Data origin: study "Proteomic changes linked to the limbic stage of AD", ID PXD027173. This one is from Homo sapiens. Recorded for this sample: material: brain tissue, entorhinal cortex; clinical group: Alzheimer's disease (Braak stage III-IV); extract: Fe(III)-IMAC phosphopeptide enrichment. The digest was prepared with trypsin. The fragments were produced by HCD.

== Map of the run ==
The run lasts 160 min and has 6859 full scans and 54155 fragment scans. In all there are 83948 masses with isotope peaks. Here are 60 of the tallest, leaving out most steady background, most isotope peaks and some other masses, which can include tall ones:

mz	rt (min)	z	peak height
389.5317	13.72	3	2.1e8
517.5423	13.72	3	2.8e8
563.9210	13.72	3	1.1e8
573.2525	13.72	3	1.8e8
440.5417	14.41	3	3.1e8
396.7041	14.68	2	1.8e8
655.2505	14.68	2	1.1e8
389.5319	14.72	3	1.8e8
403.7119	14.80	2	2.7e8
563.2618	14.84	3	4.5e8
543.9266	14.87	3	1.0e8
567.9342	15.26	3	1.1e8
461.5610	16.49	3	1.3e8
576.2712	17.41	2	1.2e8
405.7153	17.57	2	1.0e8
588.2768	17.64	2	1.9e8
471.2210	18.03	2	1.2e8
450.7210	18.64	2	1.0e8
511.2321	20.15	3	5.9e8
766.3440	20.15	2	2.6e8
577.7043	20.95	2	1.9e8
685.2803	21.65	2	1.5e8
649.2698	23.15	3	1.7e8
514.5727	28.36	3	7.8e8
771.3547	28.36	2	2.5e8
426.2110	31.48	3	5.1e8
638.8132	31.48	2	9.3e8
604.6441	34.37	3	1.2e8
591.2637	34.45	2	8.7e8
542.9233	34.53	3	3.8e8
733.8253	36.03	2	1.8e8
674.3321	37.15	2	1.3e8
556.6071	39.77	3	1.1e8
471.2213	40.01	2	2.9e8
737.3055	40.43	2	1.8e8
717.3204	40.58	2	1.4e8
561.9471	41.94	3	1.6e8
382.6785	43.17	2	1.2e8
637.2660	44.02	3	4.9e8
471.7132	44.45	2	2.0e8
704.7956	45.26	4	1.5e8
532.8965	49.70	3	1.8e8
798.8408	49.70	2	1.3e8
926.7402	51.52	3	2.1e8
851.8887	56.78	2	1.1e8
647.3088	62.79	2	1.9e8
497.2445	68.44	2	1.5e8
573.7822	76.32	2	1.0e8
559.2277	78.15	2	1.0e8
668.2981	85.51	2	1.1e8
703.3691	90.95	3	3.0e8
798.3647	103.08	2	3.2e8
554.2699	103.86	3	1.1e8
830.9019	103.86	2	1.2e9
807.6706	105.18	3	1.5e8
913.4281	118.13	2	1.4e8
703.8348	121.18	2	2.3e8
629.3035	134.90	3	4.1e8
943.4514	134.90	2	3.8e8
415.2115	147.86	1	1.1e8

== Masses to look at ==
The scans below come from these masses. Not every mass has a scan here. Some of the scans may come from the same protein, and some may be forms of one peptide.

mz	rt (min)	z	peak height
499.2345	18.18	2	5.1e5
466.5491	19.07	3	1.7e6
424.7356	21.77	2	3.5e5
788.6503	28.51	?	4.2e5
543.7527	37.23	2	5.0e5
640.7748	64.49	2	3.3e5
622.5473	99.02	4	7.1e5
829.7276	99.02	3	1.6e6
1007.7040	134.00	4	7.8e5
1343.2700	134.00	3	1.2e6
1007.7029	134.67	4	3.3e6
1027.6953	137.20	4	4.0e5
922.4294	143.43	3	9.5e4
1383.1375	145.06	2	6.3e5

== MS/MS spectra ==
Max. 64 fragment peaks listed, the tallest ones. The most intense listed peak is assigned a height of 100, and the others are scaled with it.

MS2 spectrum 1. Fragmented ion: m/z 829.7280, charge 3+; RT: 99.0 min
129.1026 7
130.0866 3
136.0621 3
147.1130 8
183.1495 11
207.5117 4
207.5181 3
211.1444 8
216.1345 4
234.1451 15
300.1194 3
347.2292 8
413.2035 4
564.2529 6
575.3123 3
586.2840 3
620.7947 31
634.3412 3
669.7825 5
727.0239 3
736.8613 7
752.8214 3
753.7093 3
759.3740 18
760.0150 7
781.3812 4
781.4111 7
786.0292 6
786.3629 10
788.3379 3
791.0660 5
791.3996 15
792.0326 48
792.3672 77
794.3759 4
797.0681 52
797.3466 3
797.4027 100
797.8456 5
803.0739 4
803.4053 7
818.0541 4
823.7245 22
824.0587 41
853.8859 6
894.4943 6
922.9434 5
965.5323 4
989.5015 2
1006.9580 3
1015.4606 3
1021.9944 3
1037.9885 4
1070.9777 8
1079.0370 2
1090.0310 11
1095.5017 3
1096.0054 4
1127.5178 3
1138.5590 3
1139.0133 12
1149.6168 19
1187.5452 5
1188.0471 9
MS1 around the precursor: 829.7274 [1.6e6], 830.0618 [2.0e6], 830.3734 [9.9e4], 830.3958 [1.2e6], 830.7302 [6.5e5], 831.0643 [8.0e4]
Possible identities:
  LPSDTEKEDRS(ph)PSAIFSAELSK - 0.99
From: Reticulon-4 (RTN4, Q9NQC3)
Labelled peaks: {"129.1026": "y1-18", "130.0866": "y1-17", "147.1130": "y1", "183.1495": "a2", "211.1444": "b2", "216.1345": "y2-18", "234.1451": "y2", "300.1194": "int. PSD", "347.2292": "y3", "413.2035": "b4", "575.3123": "y11^2", "586.2840": "b10^2", "620.7947": "b11-98^2", "634.3412": "y6", "669.7825": "b11^2", "736.8613": "y13^2", "752.8214": "b13-18^2", "781.4111": "y7", "788.3379": "b14-18^2", "792.0326": "y21^3", "792.3672": "y21^3 isotope", "794.3759": "y14^2", "797.0681": "precursor-98^3", "797.3466": "b14^2", "797.4027": "precursor-98^3 isotope", "797.8456": "b14^2 isotope", "823.7245": "precursor-18^3", "824.0587": "precursor-17^3", "853.8859": "b15^2", "894.4943": "y8", "922.9434": "y16^2", "965.5323": "y9", "1015.4606": "b9", "1021.9944": "b19-98^2", "1037.9885": "y18^2", "1070.9777": "b19^2", "1090.0310": "y20-98^2", "1095.5017": "y19^2", "1096.0054": "y19^2 isotope", "1127.5178": "b20^2", "1138.5590": "y21-98^2", "1139.0133": "y20^2", "1149.6168": "y11", "1187.5452": "y21^2", "1188.0471": "y21^2 isotope"}

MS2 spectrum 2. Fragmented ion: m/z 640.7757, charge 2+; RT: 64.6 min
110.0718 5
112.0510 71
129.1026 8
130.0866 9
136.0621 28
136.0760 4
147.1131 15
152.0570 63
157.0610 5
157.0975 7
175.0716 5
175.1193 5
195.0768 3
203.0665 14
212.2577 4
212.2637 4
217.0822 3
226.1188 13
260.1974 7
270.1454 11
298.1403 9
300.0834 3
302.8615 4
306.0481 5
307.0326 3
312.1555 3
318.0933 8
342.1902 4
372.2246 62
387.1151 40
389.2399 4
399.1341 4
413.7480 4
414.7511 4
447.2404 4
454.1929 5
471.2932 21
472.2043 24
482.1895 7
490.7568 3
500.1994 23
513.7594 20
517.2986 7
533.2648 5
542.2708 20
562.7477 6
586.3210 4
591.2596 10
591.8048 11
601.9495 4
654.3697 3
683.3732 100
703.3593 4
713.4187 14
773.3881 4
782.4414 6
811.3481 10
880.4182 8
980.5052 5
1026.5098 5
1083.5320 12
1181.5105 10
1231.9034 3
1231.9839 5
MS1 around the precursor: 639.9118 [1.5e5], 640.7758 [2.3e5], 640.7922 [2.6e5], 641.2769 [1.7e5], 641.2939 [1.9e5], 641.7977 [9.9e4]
Possible identities:
  SDDS(ph)IPDVPQK - 0.99
From: Reticulon-4 (RTN4, Q9NQC3)
Labelled peaks: {"129.1026": "y1-18", "130.0866": "y1-17", "147.1131": "y1", "175.0716": "a2", "203.0665": "b2", "226.1188": "int. PQ", "300.0834": "b3-18", "312.1555": "int. PDV", "318.0933": "b3", "342.1902": "y6^2", "372.2246": "y3", "387.1151": "b4-98", "471.2932": "y4", "490.7568": "y9-98^2", "500.1994": "b5-98", "586.3210": "y5", "683.3732": "y6", "811.3481": "b8-98", "980.5052": "y9-98"}

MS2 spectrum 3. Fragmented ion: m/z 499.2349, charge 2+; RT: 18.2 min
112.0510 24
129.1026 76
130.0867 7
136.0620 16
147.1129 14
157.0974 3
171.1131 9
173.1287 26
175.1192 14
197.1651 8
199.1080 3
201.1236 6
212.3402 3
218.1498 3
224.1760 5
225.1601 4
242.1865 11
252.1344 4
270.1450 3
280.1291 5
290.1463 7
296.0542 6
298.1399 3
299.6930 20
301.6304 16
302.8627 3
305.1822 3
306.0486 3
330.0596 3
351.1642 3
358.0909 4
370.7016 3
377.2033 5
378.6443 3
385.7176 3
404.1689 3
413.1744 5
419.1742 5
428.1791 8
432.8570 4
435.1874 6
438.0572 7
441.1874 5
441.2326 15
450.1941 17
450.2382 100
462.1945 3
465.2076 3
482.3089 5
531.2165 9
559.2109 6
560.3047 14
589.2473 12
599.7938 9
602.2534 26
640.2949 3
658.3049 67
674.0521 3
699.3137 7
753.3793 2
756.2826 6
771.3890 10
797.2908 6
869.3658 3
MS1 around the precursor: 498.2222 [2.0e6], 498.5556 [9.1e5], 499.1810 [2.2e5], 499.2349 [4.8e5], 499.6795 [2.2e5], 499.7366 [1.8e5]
Possible identities:
  KLPS(ph)DTEK - 0.98
From: Reticulon-4 (RTN4, Q9NQC3)
Labelled peaks: {"129.1026": "y1-18", "130.0867": "y1-17", "147.1129": "y1", "224.1760": "b2-18", "225.1601": "b2-17", "242.1865": "b2", "377.2033": "y3", "378.6443": "y6^2", "435.1874": "y7^2", "658.3049": "y6-98", "753.3793": "b7-98", "756.2826": "y6", "771.3890": "y7-98", "869.3658": "y7"}

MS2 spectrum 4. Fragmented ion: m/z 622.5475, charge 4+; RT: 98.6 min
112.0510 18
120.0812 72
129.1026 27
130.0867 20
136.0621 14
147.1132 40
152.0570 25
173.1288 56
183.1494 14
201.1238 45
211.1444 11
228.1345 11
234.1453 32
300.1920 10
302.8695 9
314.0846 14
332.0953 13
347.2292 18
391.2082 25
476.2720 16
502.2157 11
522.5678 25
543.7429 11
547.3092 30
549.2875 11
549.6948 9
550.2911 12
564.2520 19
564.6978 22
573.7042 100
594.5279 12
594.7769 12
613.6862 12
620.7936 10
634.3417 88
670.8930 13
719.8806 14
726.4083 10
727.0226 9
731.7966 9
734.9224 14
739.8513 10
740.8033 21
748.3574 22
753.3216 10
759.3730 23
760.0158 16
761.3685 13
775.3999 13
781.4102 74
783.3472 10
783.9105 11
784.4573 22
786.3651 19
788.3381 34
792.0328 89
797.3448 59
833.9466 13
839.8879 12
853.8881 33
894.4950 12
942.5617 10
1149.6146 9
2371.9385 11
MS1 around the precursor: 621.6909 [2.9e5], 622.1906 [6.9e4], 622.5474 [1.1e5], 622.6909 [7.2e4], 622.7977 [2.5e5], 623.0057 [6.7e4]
Possible identities:
  LPSDTEKEDRS(ph)PSAIFSAELSK - 0.45
  LPS(ph)DTEKEDRSPSAIFSAELSK - 0.40
  LPSDT(ph)EKEDRSPSAIFSAELSK - 0.15
The fragments leave the site open.
From: Reticulon-4 (RTN4, Q9NQC3)
Labelled peaks for the first candidate: {"120.0812": "F immonium", "129.1026": "y1-18", "130.0867": "y1-17", "147.1132": "y1", "173.1288": "int. LS-28", "183.1494": "a2", "201.1238": "int. LS", "211.1444": "b2", "234.1453": "y2", "347.2292": "y3", "391.2082": "y7^2", "476.2720": "y4", "502.2157": "int. EKED", "547.3092": "y5", "620.7936": "b11-98^2", "634.3417": "y6", "748.3574": "b14-98^2", "781.4102": "y7", "788.3381": "b14-18^2", "792.0328": "y21^3", "797.3448": "b14^2", "853.8881": "b15^2", "894.4950": "y8", "1149.6146": "y11"}

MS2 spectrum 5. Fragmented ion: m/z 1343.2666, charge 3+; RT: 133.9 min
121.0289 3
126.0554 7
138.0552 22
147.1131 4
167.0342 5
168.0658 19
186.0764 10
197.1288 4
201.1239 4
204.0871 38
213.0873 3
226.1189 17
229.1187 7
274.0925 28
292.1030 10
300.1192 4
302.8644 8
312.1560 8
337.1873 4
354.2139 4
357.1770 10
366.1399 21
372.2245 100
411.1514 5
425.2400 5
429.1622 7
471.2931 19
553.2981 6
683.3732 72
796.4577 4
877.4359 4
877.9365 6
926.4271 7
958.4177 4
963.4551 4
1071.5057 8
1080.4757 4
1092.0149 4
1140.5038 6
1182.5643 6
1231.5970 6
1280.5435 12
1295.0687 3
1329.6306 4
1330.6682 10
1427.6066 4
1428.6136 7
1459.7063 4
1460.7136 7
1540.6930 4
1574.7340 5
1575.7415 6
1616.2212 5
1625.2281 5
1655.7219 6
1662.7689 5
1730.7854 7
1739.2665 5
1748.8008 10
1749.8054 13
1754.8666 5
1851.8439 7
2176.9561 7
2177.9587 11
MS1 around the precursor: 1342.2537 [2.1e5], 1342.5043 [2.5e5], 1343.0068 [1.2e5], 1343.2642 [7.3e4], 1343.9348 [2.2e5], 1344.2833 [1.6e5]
Compared with scan 2, the neutral mass is about 2747.24 Da heavier. Shared peaks include that scan's y1, y3, y4 and y6.
Possible identities:
  VEQPVPDHSELVEDSSPDSEPVDLFSDDS(ph)IPDVPQK - 0.90
  VEQPVPDHSELVEDSSPDSEPVDLFS(ph)DDSIPDVPQK - 0.05
The fragments leave the site open.
From: Reticulon-4 (RTN4, Q9NQC3)
Labelled peaks for the first candidate: {"147.1131": "y1", "197.1288": "int. PV", "201.1239": "a2", "213.0873": "int. PD", "226.1189": "int. QP", "229.1187": "b2", "300.1192": "int. SPD", "312.1560": "int. VPD", "354.2139": "y3-18", "357.1770": "b3", "372.2245": "y3", "425.2400": "int. PVDL", "429.1622": "int. PDSE", "471.2931": "y4", "553.2981": "b5", "683.3732": "y6", "796.4577": "y7", "877.4359": "y16-98^2", "877.9365": "y16-98^2 isotope", "926.4271": "y16^2", "963.4551": "y8", "1080.4757": "b20-17^2", "1140.5038": "y20^2", "1182.5643": "y11-98", "1231.5970": "b11", "1280.5435": "y11", "1329.6306": "y12-98", "1330.6682": "b12", "1427.6066": "y12", "1428.6136": "y12 isotope", "1459.7063": "b13", "1460.7136": "b13 isotope", "1540.6930": "y13", "1574.7340": "b14", "1575.7415": "b14 isotope", "1655.7219": "y14", "1730.7854": "b16-18", "1748.8008": "b16", "1749.8054": "b16 isotope", "1851.8439": "y16", "2176.9561": "b20", "2177.9587": "b20 isotope"}

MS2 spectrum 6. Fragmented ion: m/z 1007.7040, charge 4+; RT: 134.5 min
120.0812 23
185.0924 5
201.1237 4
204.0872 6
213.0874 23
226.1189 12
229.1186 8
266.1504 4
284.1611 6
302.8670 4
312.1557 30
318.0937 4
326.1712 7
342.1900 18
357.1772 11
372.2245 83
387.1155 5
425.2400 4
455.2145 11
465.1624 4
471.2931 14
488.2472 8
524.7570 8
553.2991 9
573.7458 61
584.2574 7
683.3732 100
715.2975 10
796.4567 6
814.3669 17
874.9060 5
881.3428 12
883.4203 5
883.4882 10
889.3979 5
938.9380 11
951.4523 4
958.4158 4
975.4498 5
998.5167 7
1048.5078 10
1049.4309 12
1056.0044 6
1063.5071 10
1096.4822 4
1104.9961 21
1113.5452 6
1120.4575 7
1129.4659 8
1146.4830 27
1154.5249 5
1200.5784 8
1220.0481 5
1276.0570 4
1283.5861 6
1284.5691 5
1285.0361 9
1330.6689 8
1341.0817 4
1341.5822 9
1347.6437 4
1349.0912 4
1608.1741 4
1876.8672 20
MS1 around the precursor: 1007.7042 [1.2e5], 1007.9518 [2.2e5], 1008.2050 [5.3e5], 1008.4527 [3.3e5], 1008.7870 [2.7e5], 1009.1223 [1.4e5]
Possible identities:
  VEQPVPDHSELVEDSS(ph)PDSEPVDLFSDDSIPDVPQK - 0.40
  VEQPVPDHSELVEDSSPDS(ph)EPVDLFSDDSIPDVPQK - 0.35
  VEQPVPDHSELVEDS(ph)SPDSEPVDLFSDDSIPDVPQK - 0.10
The fragments leave the site open.
From: Reticulon-4 (RTN4, Q9NQC3)
Labelled peaks for the first candidate: {"120.0812": "F immonium", "185.0924": "int. PD-28", "201.1237": "a2", "213.0874": "int. PD", "226.1189": "int. QP", "229.1186": "b2", "312.1557": "int. VPD", "318.0937": "int. SDD", "326.1712": "int. EPV", "342.1900": "y6^2", "357.1772": "b3", "372.2245": "y3", "425.2400": "int. PVDL", "465.1624": "int. FSDD", "471.2931": "y4", "553.2991": "b5", "683.3732": "y6", "796.4567": "y7", "883.4882": "y8", "998.5167": "y9", "1113.5452": "y10", "1120.4575": "b20-17^2", "1200.5784": "y11", "1330.6689": "b12", "1341.0817": "b24^2", "1341.5822": "b24^2 isotope", "1347.6437": "y12", "1608.1741": "b29-17^2"}

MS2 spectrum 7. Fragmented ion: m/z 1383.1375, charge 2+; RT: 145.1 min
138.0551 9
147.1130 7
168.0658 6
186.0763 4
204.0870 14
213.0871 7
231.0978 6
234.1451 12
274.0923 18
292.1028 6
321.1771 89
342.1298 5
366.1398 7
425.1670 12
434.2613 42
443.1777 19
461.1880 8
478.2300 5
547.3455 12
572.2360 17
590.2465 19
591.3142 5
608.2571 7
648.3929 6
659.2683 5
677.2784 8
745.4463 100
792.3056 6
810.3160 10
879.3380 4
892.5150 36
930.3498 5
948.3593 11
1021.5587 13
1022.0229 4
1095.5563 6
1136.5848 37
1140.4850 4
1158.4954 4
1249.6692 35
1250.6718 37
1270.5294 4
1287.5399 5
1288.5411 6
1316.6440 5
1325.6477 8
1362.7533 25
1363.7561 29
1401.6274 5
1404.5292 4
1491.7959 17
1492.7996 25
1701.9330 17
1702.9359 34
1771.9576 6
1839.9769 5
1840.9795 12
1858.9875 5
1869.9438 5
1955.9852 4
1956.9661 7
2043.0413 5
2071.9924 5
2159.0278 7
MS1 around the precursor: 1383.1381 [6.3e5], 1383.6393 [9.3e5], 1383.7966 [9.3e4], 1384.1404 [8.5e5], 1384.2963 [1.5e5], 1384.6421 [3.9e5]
Possible identities:
  ETETFSDSS(ph)PIEIIDEFPTLISSK - 0.80
  ETETFSDS(ph)SPIEIIDEFPTLISSK - 0.20
The fragments leave the site open.
From: Reticulon-4 (RTN4, Q9NQC3)
Labelled peaks for the first candidate: {"147.1130": "y1", "213.0871": "b2-18", "231.0978": "b2", "234.1451": "y2", "321.1771": "y3", "342.1298": "b3-18", "434.2613": "y4", "443.1777": "b4-18", "461.1880": "b4", "547.3455": "y5", "590.2465": "b5-18", "608.2571": "b5", "648.3929": "y6", "677.2784": "b6-18", "745.4463": "y7", "792.3056": "b7-18", "810.3160": "b7", "879.3380": "b8-18", "892.5150": "y8", "1021.5587": "y9", "1136.5848": "y10", "1249.6692": "y11", "1250.6718": "y11 isotope", "1362.7533": "y12", "1363.7561": "y12 isotope", "1491.7959": "y13", "1492.7996": "y13 isotope", "1701.9330": "y15"}

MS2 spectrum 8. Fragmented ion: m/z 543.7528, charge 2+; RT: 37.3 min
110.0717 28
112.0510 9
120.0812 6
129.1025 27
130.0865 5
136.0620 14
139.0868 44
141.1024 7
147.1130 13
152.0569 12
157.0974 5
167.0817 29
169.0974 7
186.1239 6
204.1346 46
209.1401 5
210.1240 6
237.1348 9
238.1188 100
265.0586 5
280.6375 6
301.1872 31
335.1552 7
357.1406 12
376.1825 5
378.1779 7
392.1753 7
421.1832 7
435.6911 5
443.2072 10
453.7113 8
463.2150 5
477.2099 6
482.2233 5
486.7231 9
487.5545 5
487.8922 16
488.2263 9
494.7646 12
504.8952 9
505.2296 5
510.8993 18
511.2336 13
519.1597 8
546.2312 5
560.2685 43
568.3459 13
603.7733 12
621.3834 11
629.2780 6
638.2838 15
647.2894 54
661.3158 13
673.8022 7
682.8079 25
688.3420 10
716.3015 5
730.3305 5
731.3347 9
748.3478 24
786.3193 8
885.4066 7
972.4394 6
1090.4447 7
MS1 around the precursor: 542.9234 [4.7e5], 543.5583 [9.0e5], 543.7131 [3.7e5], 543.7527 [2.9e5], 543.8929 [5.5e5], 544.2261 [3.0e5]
Possible identities:
  HVS(ph)DPGLPGK - 0.99
From: Voltage-gated inwardly rectifying potassium channel KCNH7 (KCNH7, Q9NS40)
Labelled peaks: {"110.0717": "H immonium", "129.1025": "y1-18", "130.0865": "y1-17", "147.1130": "y1", "186.1239": "y2-18", "204.1346": "y2", "209.1401": "a2", "237.1348": "b2", "301.1872": "y3", "421.1832": "b4-98", "494.7646": "precursor-98^2", "519.1597": "b4", "568.3459": "y6", "688.3420": "b7-98", "786.3193": "b7"}

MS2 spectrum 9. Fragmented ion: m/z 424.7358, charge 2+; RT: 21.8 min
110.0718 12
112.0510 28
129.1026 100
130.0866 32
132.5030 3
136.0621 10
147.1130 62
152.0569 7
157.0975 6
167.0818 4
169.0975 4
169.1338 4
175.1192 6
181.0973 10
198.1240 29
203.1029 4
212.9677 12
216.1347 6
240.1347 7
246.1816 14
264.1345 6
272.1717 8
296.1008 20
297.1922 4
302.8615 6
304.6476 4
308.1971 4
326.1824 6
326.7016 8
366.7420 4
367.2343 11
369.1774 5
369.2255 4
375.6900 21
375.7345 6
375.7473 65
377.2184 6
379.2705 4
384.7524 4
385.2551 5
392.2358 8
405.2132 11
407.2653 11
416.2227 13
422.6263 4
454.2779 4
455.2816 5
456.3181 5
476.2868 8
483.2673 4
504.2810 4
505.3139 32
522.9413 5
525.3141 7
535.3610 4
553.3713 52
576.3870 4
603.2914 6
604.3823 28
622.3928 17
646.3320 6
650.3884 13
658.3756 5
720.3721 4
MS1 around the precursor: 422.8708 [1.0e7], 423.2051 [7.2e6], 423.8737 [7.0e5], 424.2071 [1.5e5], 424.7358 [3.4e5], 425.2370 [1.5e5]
Possible identities:
  KS(ph)PPLVK - 0.99
From: C-myc promoter-binding protein (DENND4A, Q7Z401)
Labelled peaks: {"129.1026": "y1-18", "130.0866": "y1-17", "147.1130": "y1", "198.1240": "b2-98", "246.1816": "y2", "296.1008": "b2", "308.1971": "int. PPL", "375.7473": "precursor-98^2", "407.2653": "int. PPLV", "416.2227": "precursor-17^2", "456.3181": "y4", "505.3139": "b5-98", "553.3713": "y5", "603.2914": "b5", "604.3823": "b6-98", "622.3928": "y6-98", "720.3721": "y6"}

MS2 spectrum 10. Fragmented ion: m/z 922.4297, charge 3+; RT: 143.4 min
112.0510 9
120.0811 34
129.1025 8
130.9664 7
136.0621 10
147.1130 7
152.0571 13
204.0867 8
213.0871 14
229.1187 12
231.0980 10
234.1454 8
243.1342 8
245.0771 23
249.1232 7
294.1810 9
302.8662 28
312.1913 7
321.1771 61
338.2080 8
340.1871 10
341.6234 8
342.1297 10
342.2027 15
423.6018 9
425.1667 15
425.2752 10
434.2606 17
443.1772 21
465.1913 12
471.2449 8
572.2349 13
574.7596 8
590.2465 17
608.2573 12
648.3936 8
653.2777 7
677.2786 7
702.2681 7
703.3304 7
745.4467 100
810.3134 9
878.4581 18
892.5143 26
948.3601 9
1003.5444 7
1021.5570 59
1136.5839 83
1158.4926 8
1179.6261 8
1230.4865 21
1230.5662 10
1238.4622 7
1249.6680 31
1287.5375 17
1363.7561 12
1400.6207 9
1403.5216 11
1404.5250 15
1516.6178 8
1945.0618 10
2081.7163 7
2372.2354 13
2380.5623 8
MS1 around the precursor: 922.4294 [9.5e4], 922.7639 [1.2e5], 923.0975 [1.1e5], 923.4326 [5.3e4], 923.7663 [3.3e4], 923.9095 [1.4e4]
Possible identities:
  ETETFSDSS(ph)PIEIIDEFPTLISSK - 0.80
  ETETFSDS(ph)SPIEIIDEFPTLISSK - 0.15
The fragments leave the site open.
From: Reticulon-4 (RTN4, Q9NQC3)
Labelled peaks for the first candidate: {"120.0811": "F immonium", "129.1025": "y1-18", "147.1130": "y1", "213.0871": "b2-18", "229.1187": "int. ID", "231.0980": "b2", "234.1454": "y2", "243.1342": "int. IE", "245.0771": "int. DE", "249.1232": "int. TF", "294.1810": "int. PTL-18", "312.1913": "int. PTL", "321.1771": "y3", "340.1871": "int. PIE", "342.1297": "b3-18", "342.2027": "int. IID", "425.2752": "int. PTLI", "434.2606": "y4", "443.1772": "b4-18", "471.2449": "int. EIID", "590.2465": "b5-18", "608.2573": "b5", "648.3936": "y6", "677.2786": "b6-18", "745.4467": "y7", "810.3134": "b7", "892.5143": "y8", "1003.5444": "y9-18", "1021.5570": "y9", "1136.5839": "y10", "1249.6680": "y11", "1403.5216": "b12", "1404.5250": "b12 isotope", "1516.6178": "b13"}

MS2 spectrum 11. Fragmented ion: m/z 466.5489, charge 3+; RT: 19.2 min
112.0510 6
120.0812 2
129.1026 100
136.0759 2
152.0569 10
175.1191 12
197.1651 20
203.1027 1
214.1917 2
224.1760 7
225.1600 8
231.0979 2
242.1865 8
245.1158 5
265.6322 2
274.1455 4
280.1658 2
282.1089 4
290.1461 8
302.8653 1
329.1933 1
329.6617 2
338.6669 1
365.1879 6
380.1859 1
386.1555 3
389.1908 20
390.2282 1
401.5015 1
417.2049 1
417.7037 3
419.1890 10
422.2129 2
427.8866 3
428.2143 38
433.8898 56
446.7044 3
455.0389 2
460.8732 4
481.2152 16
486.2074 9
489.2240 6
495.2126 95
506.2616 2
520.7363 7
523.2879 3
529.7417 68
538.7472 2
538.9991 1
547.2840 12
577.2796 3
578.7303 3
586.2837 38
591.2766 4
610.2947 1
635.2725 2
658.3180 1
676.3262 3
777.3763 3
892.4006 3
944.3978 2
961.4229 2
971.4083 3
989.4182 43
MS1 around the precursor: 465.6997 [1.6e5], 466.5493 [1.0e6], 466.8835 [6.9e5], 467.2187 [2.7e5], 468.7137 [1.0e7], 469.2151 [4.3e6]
Compared with scan 3, this peptide measures about 400.17 Da heavier. Shared peaks include scan 3's b2. Shifted by that mass, divided by the ion's charge: scan 3's y1 to 547.2840 (y4 here), y3 to 777.3763 (y6 here), y6^2 to 578.7303 (y9^2 here), y7^2 to 635.2725 (y10^2 here).
Possible identities:
  KLPS(ph)DTEKEDR - 0.99
From: Reticulon-4 (RTN4, Q9NQC3)
Labelled peaks: {"175.1191": "y1", "203.1027": "int. TE-28", "214.1917": "a2", "224.1760": "b2-18", "225.1600": "b2-17", "231.0979": "int. TE", "242.1865": "b2", "265.6322": "y4-17^2", "274.1455": "y4^2", "290.1461": "y2", "329.6617": "y5-18^2", "338.6669": "y5^2", "380.1859": "y6-18^2", "386.1555": "y9^3", "389.1908": "y6^2", "419.1890": "y3", "433.8898": "precursor-98^3", "446.7044": "y7^2", "460.8732": "precursor-17^3", "523.2879": "b5-98", "529.7417": "y9-98^2", "547.2840": "y4", "578.7303": "y9^2", "586.2837": "y10-98^2", "635.2725": "y10^2", "658.3180": "y5-18", "676.3262": "y5", "777.3763": "y6", "892.4006": "y7"}

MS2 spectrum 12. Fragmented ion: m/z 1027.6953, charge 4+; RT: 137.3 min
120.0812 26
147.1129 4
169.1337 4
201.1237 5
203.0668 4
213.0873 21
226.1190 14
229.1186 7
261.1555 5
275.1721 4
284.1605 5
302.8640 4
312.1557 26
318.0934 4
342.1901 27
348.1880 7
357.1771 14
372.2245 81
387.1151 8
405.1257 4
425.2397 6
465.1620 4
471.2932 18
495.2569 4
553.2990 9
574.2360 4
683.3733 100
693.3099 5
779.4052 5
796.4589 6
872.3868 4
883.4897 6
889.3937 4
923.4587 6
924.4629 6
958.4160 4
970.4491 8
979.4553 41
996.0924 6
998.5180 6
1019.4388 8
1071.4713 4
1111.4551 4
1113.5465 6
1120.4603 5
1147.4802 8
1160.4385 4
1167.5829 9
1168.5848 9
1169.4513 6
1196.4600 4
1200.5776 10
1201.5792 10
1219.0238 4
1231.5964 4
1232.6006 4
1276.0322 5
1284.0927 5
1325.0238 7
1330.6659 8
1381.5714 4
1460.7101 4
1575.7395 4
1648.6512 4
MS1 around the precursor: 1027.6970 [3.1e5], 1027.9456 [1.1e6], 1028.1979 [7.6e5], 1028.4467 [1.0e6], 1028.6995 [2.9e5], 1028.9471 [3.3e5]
Possible identities:
  VEQPVPDHSELVEDSS(ph)PDS(ph)EPVDLFSDDSIPDVPQK - 0.45
  VEQPVPDHSELVEDS(ph)S(ph)PDSEPVDLFSDDSIPDVPQK - 0.40
  VEQPVPDHSELVEDS(ph)SPDS(ph)EPVDLFSDDSIPDVPQK - 0.10
The fragments leave the site open.
From: Reticulon-4 (RTN4, Q9NQC3)
Labelled peaks for the first candidate: {"120.0812": "F immonium", "147.1129": "y1", "201.1237": "a2", "203.0668": "int. DS", "213.0873": "int. PD", "226.1190": "int. QP", "229.1186": "b2", "275.1721": "y2", "312.1557": "int. VPD", "318.0934": "int. SDD", "342.1901": "y6^2", "357.1771": "b3", "372.2245": "y3", "405.1257": "int. SDDS", "425.2397": "int. PVDL", "465.1620": "int. FSDD", "471.2932": "y4", "553.2990": "b5", "683.3733": "y6", "796.4589": "y7", "883.4897": "y8", "998.5180": "y9", "1113.5465": "y10", "1160.4385": "b20-17^2", "1200.5776": "y11", "1201.5792": "y11 isotope", "1231.5964": "b11", "1232.6006": "b11 isotope", "1276.0322": "y23-98^2", "1325.0238": "y23^2", "1330.6659": "b12"}

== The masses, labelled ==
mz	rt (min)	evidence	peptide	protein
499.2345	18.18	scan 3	KLPS(ph)DTEK	RTN4
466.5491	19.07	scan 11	KLPS(ph)DTEKEDR	RTN4
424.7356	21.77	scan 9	KS(ph)PPLVK	DENND4A
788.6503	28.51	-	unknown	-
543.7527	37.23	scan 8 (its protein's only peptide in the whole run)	HVS(ph)DPGLPGK	KCNH7 (rests on one peptide)
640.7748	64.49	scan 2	SDDS(ph)IPDVPQK	RTN4
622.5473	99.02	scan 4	LPSDTEKEDRS(ph)PSAIFSAELSK (site uncertain)	RTN4
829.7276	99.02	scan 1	LPSDTEKEDRS(ph)PSAIFSAELSK	RTN4
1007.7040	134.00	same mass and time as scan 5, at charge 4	VEQPVPDHSELVEDSSPDSEPVDLFSDDS(ph)IPDVPQK (site uncertain)	RTN4
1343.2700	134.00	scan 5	VEQPVPDHSELVEDSSPDSEPVDLFSDDS(ph)IPDVPQK (site uncertain)	RTN4
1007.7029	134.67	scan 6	VEQPVPDHSELVEDSS(ph)PDSEPVDLFSDDSIPDVPQK (site uncertain)	RTN4
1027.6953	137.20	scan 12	VEQPVPDHSELVEDSS(ph)PDS(ph)EPVDLFSDDSIPDVPQK (site uncertain)	RTN4
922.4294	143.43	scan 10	ETETFSDSS(ph)PIEIIDEFPTLISSK (site uncertain)	RTN4
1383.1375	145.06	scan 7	ETETFSDSS(ph)PIEIIDEFPTLISSK (site uncertain)	RTN4

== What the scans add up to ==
- Scans 1, 2, 3, 4, 5, 6, 7, 10, 11 and 12: 6 peptides of Reticulon-4 (RTN4, Q9NQC3). These scans cover residues 724-759, 855-878 and 980-1002 of its 1192 residues.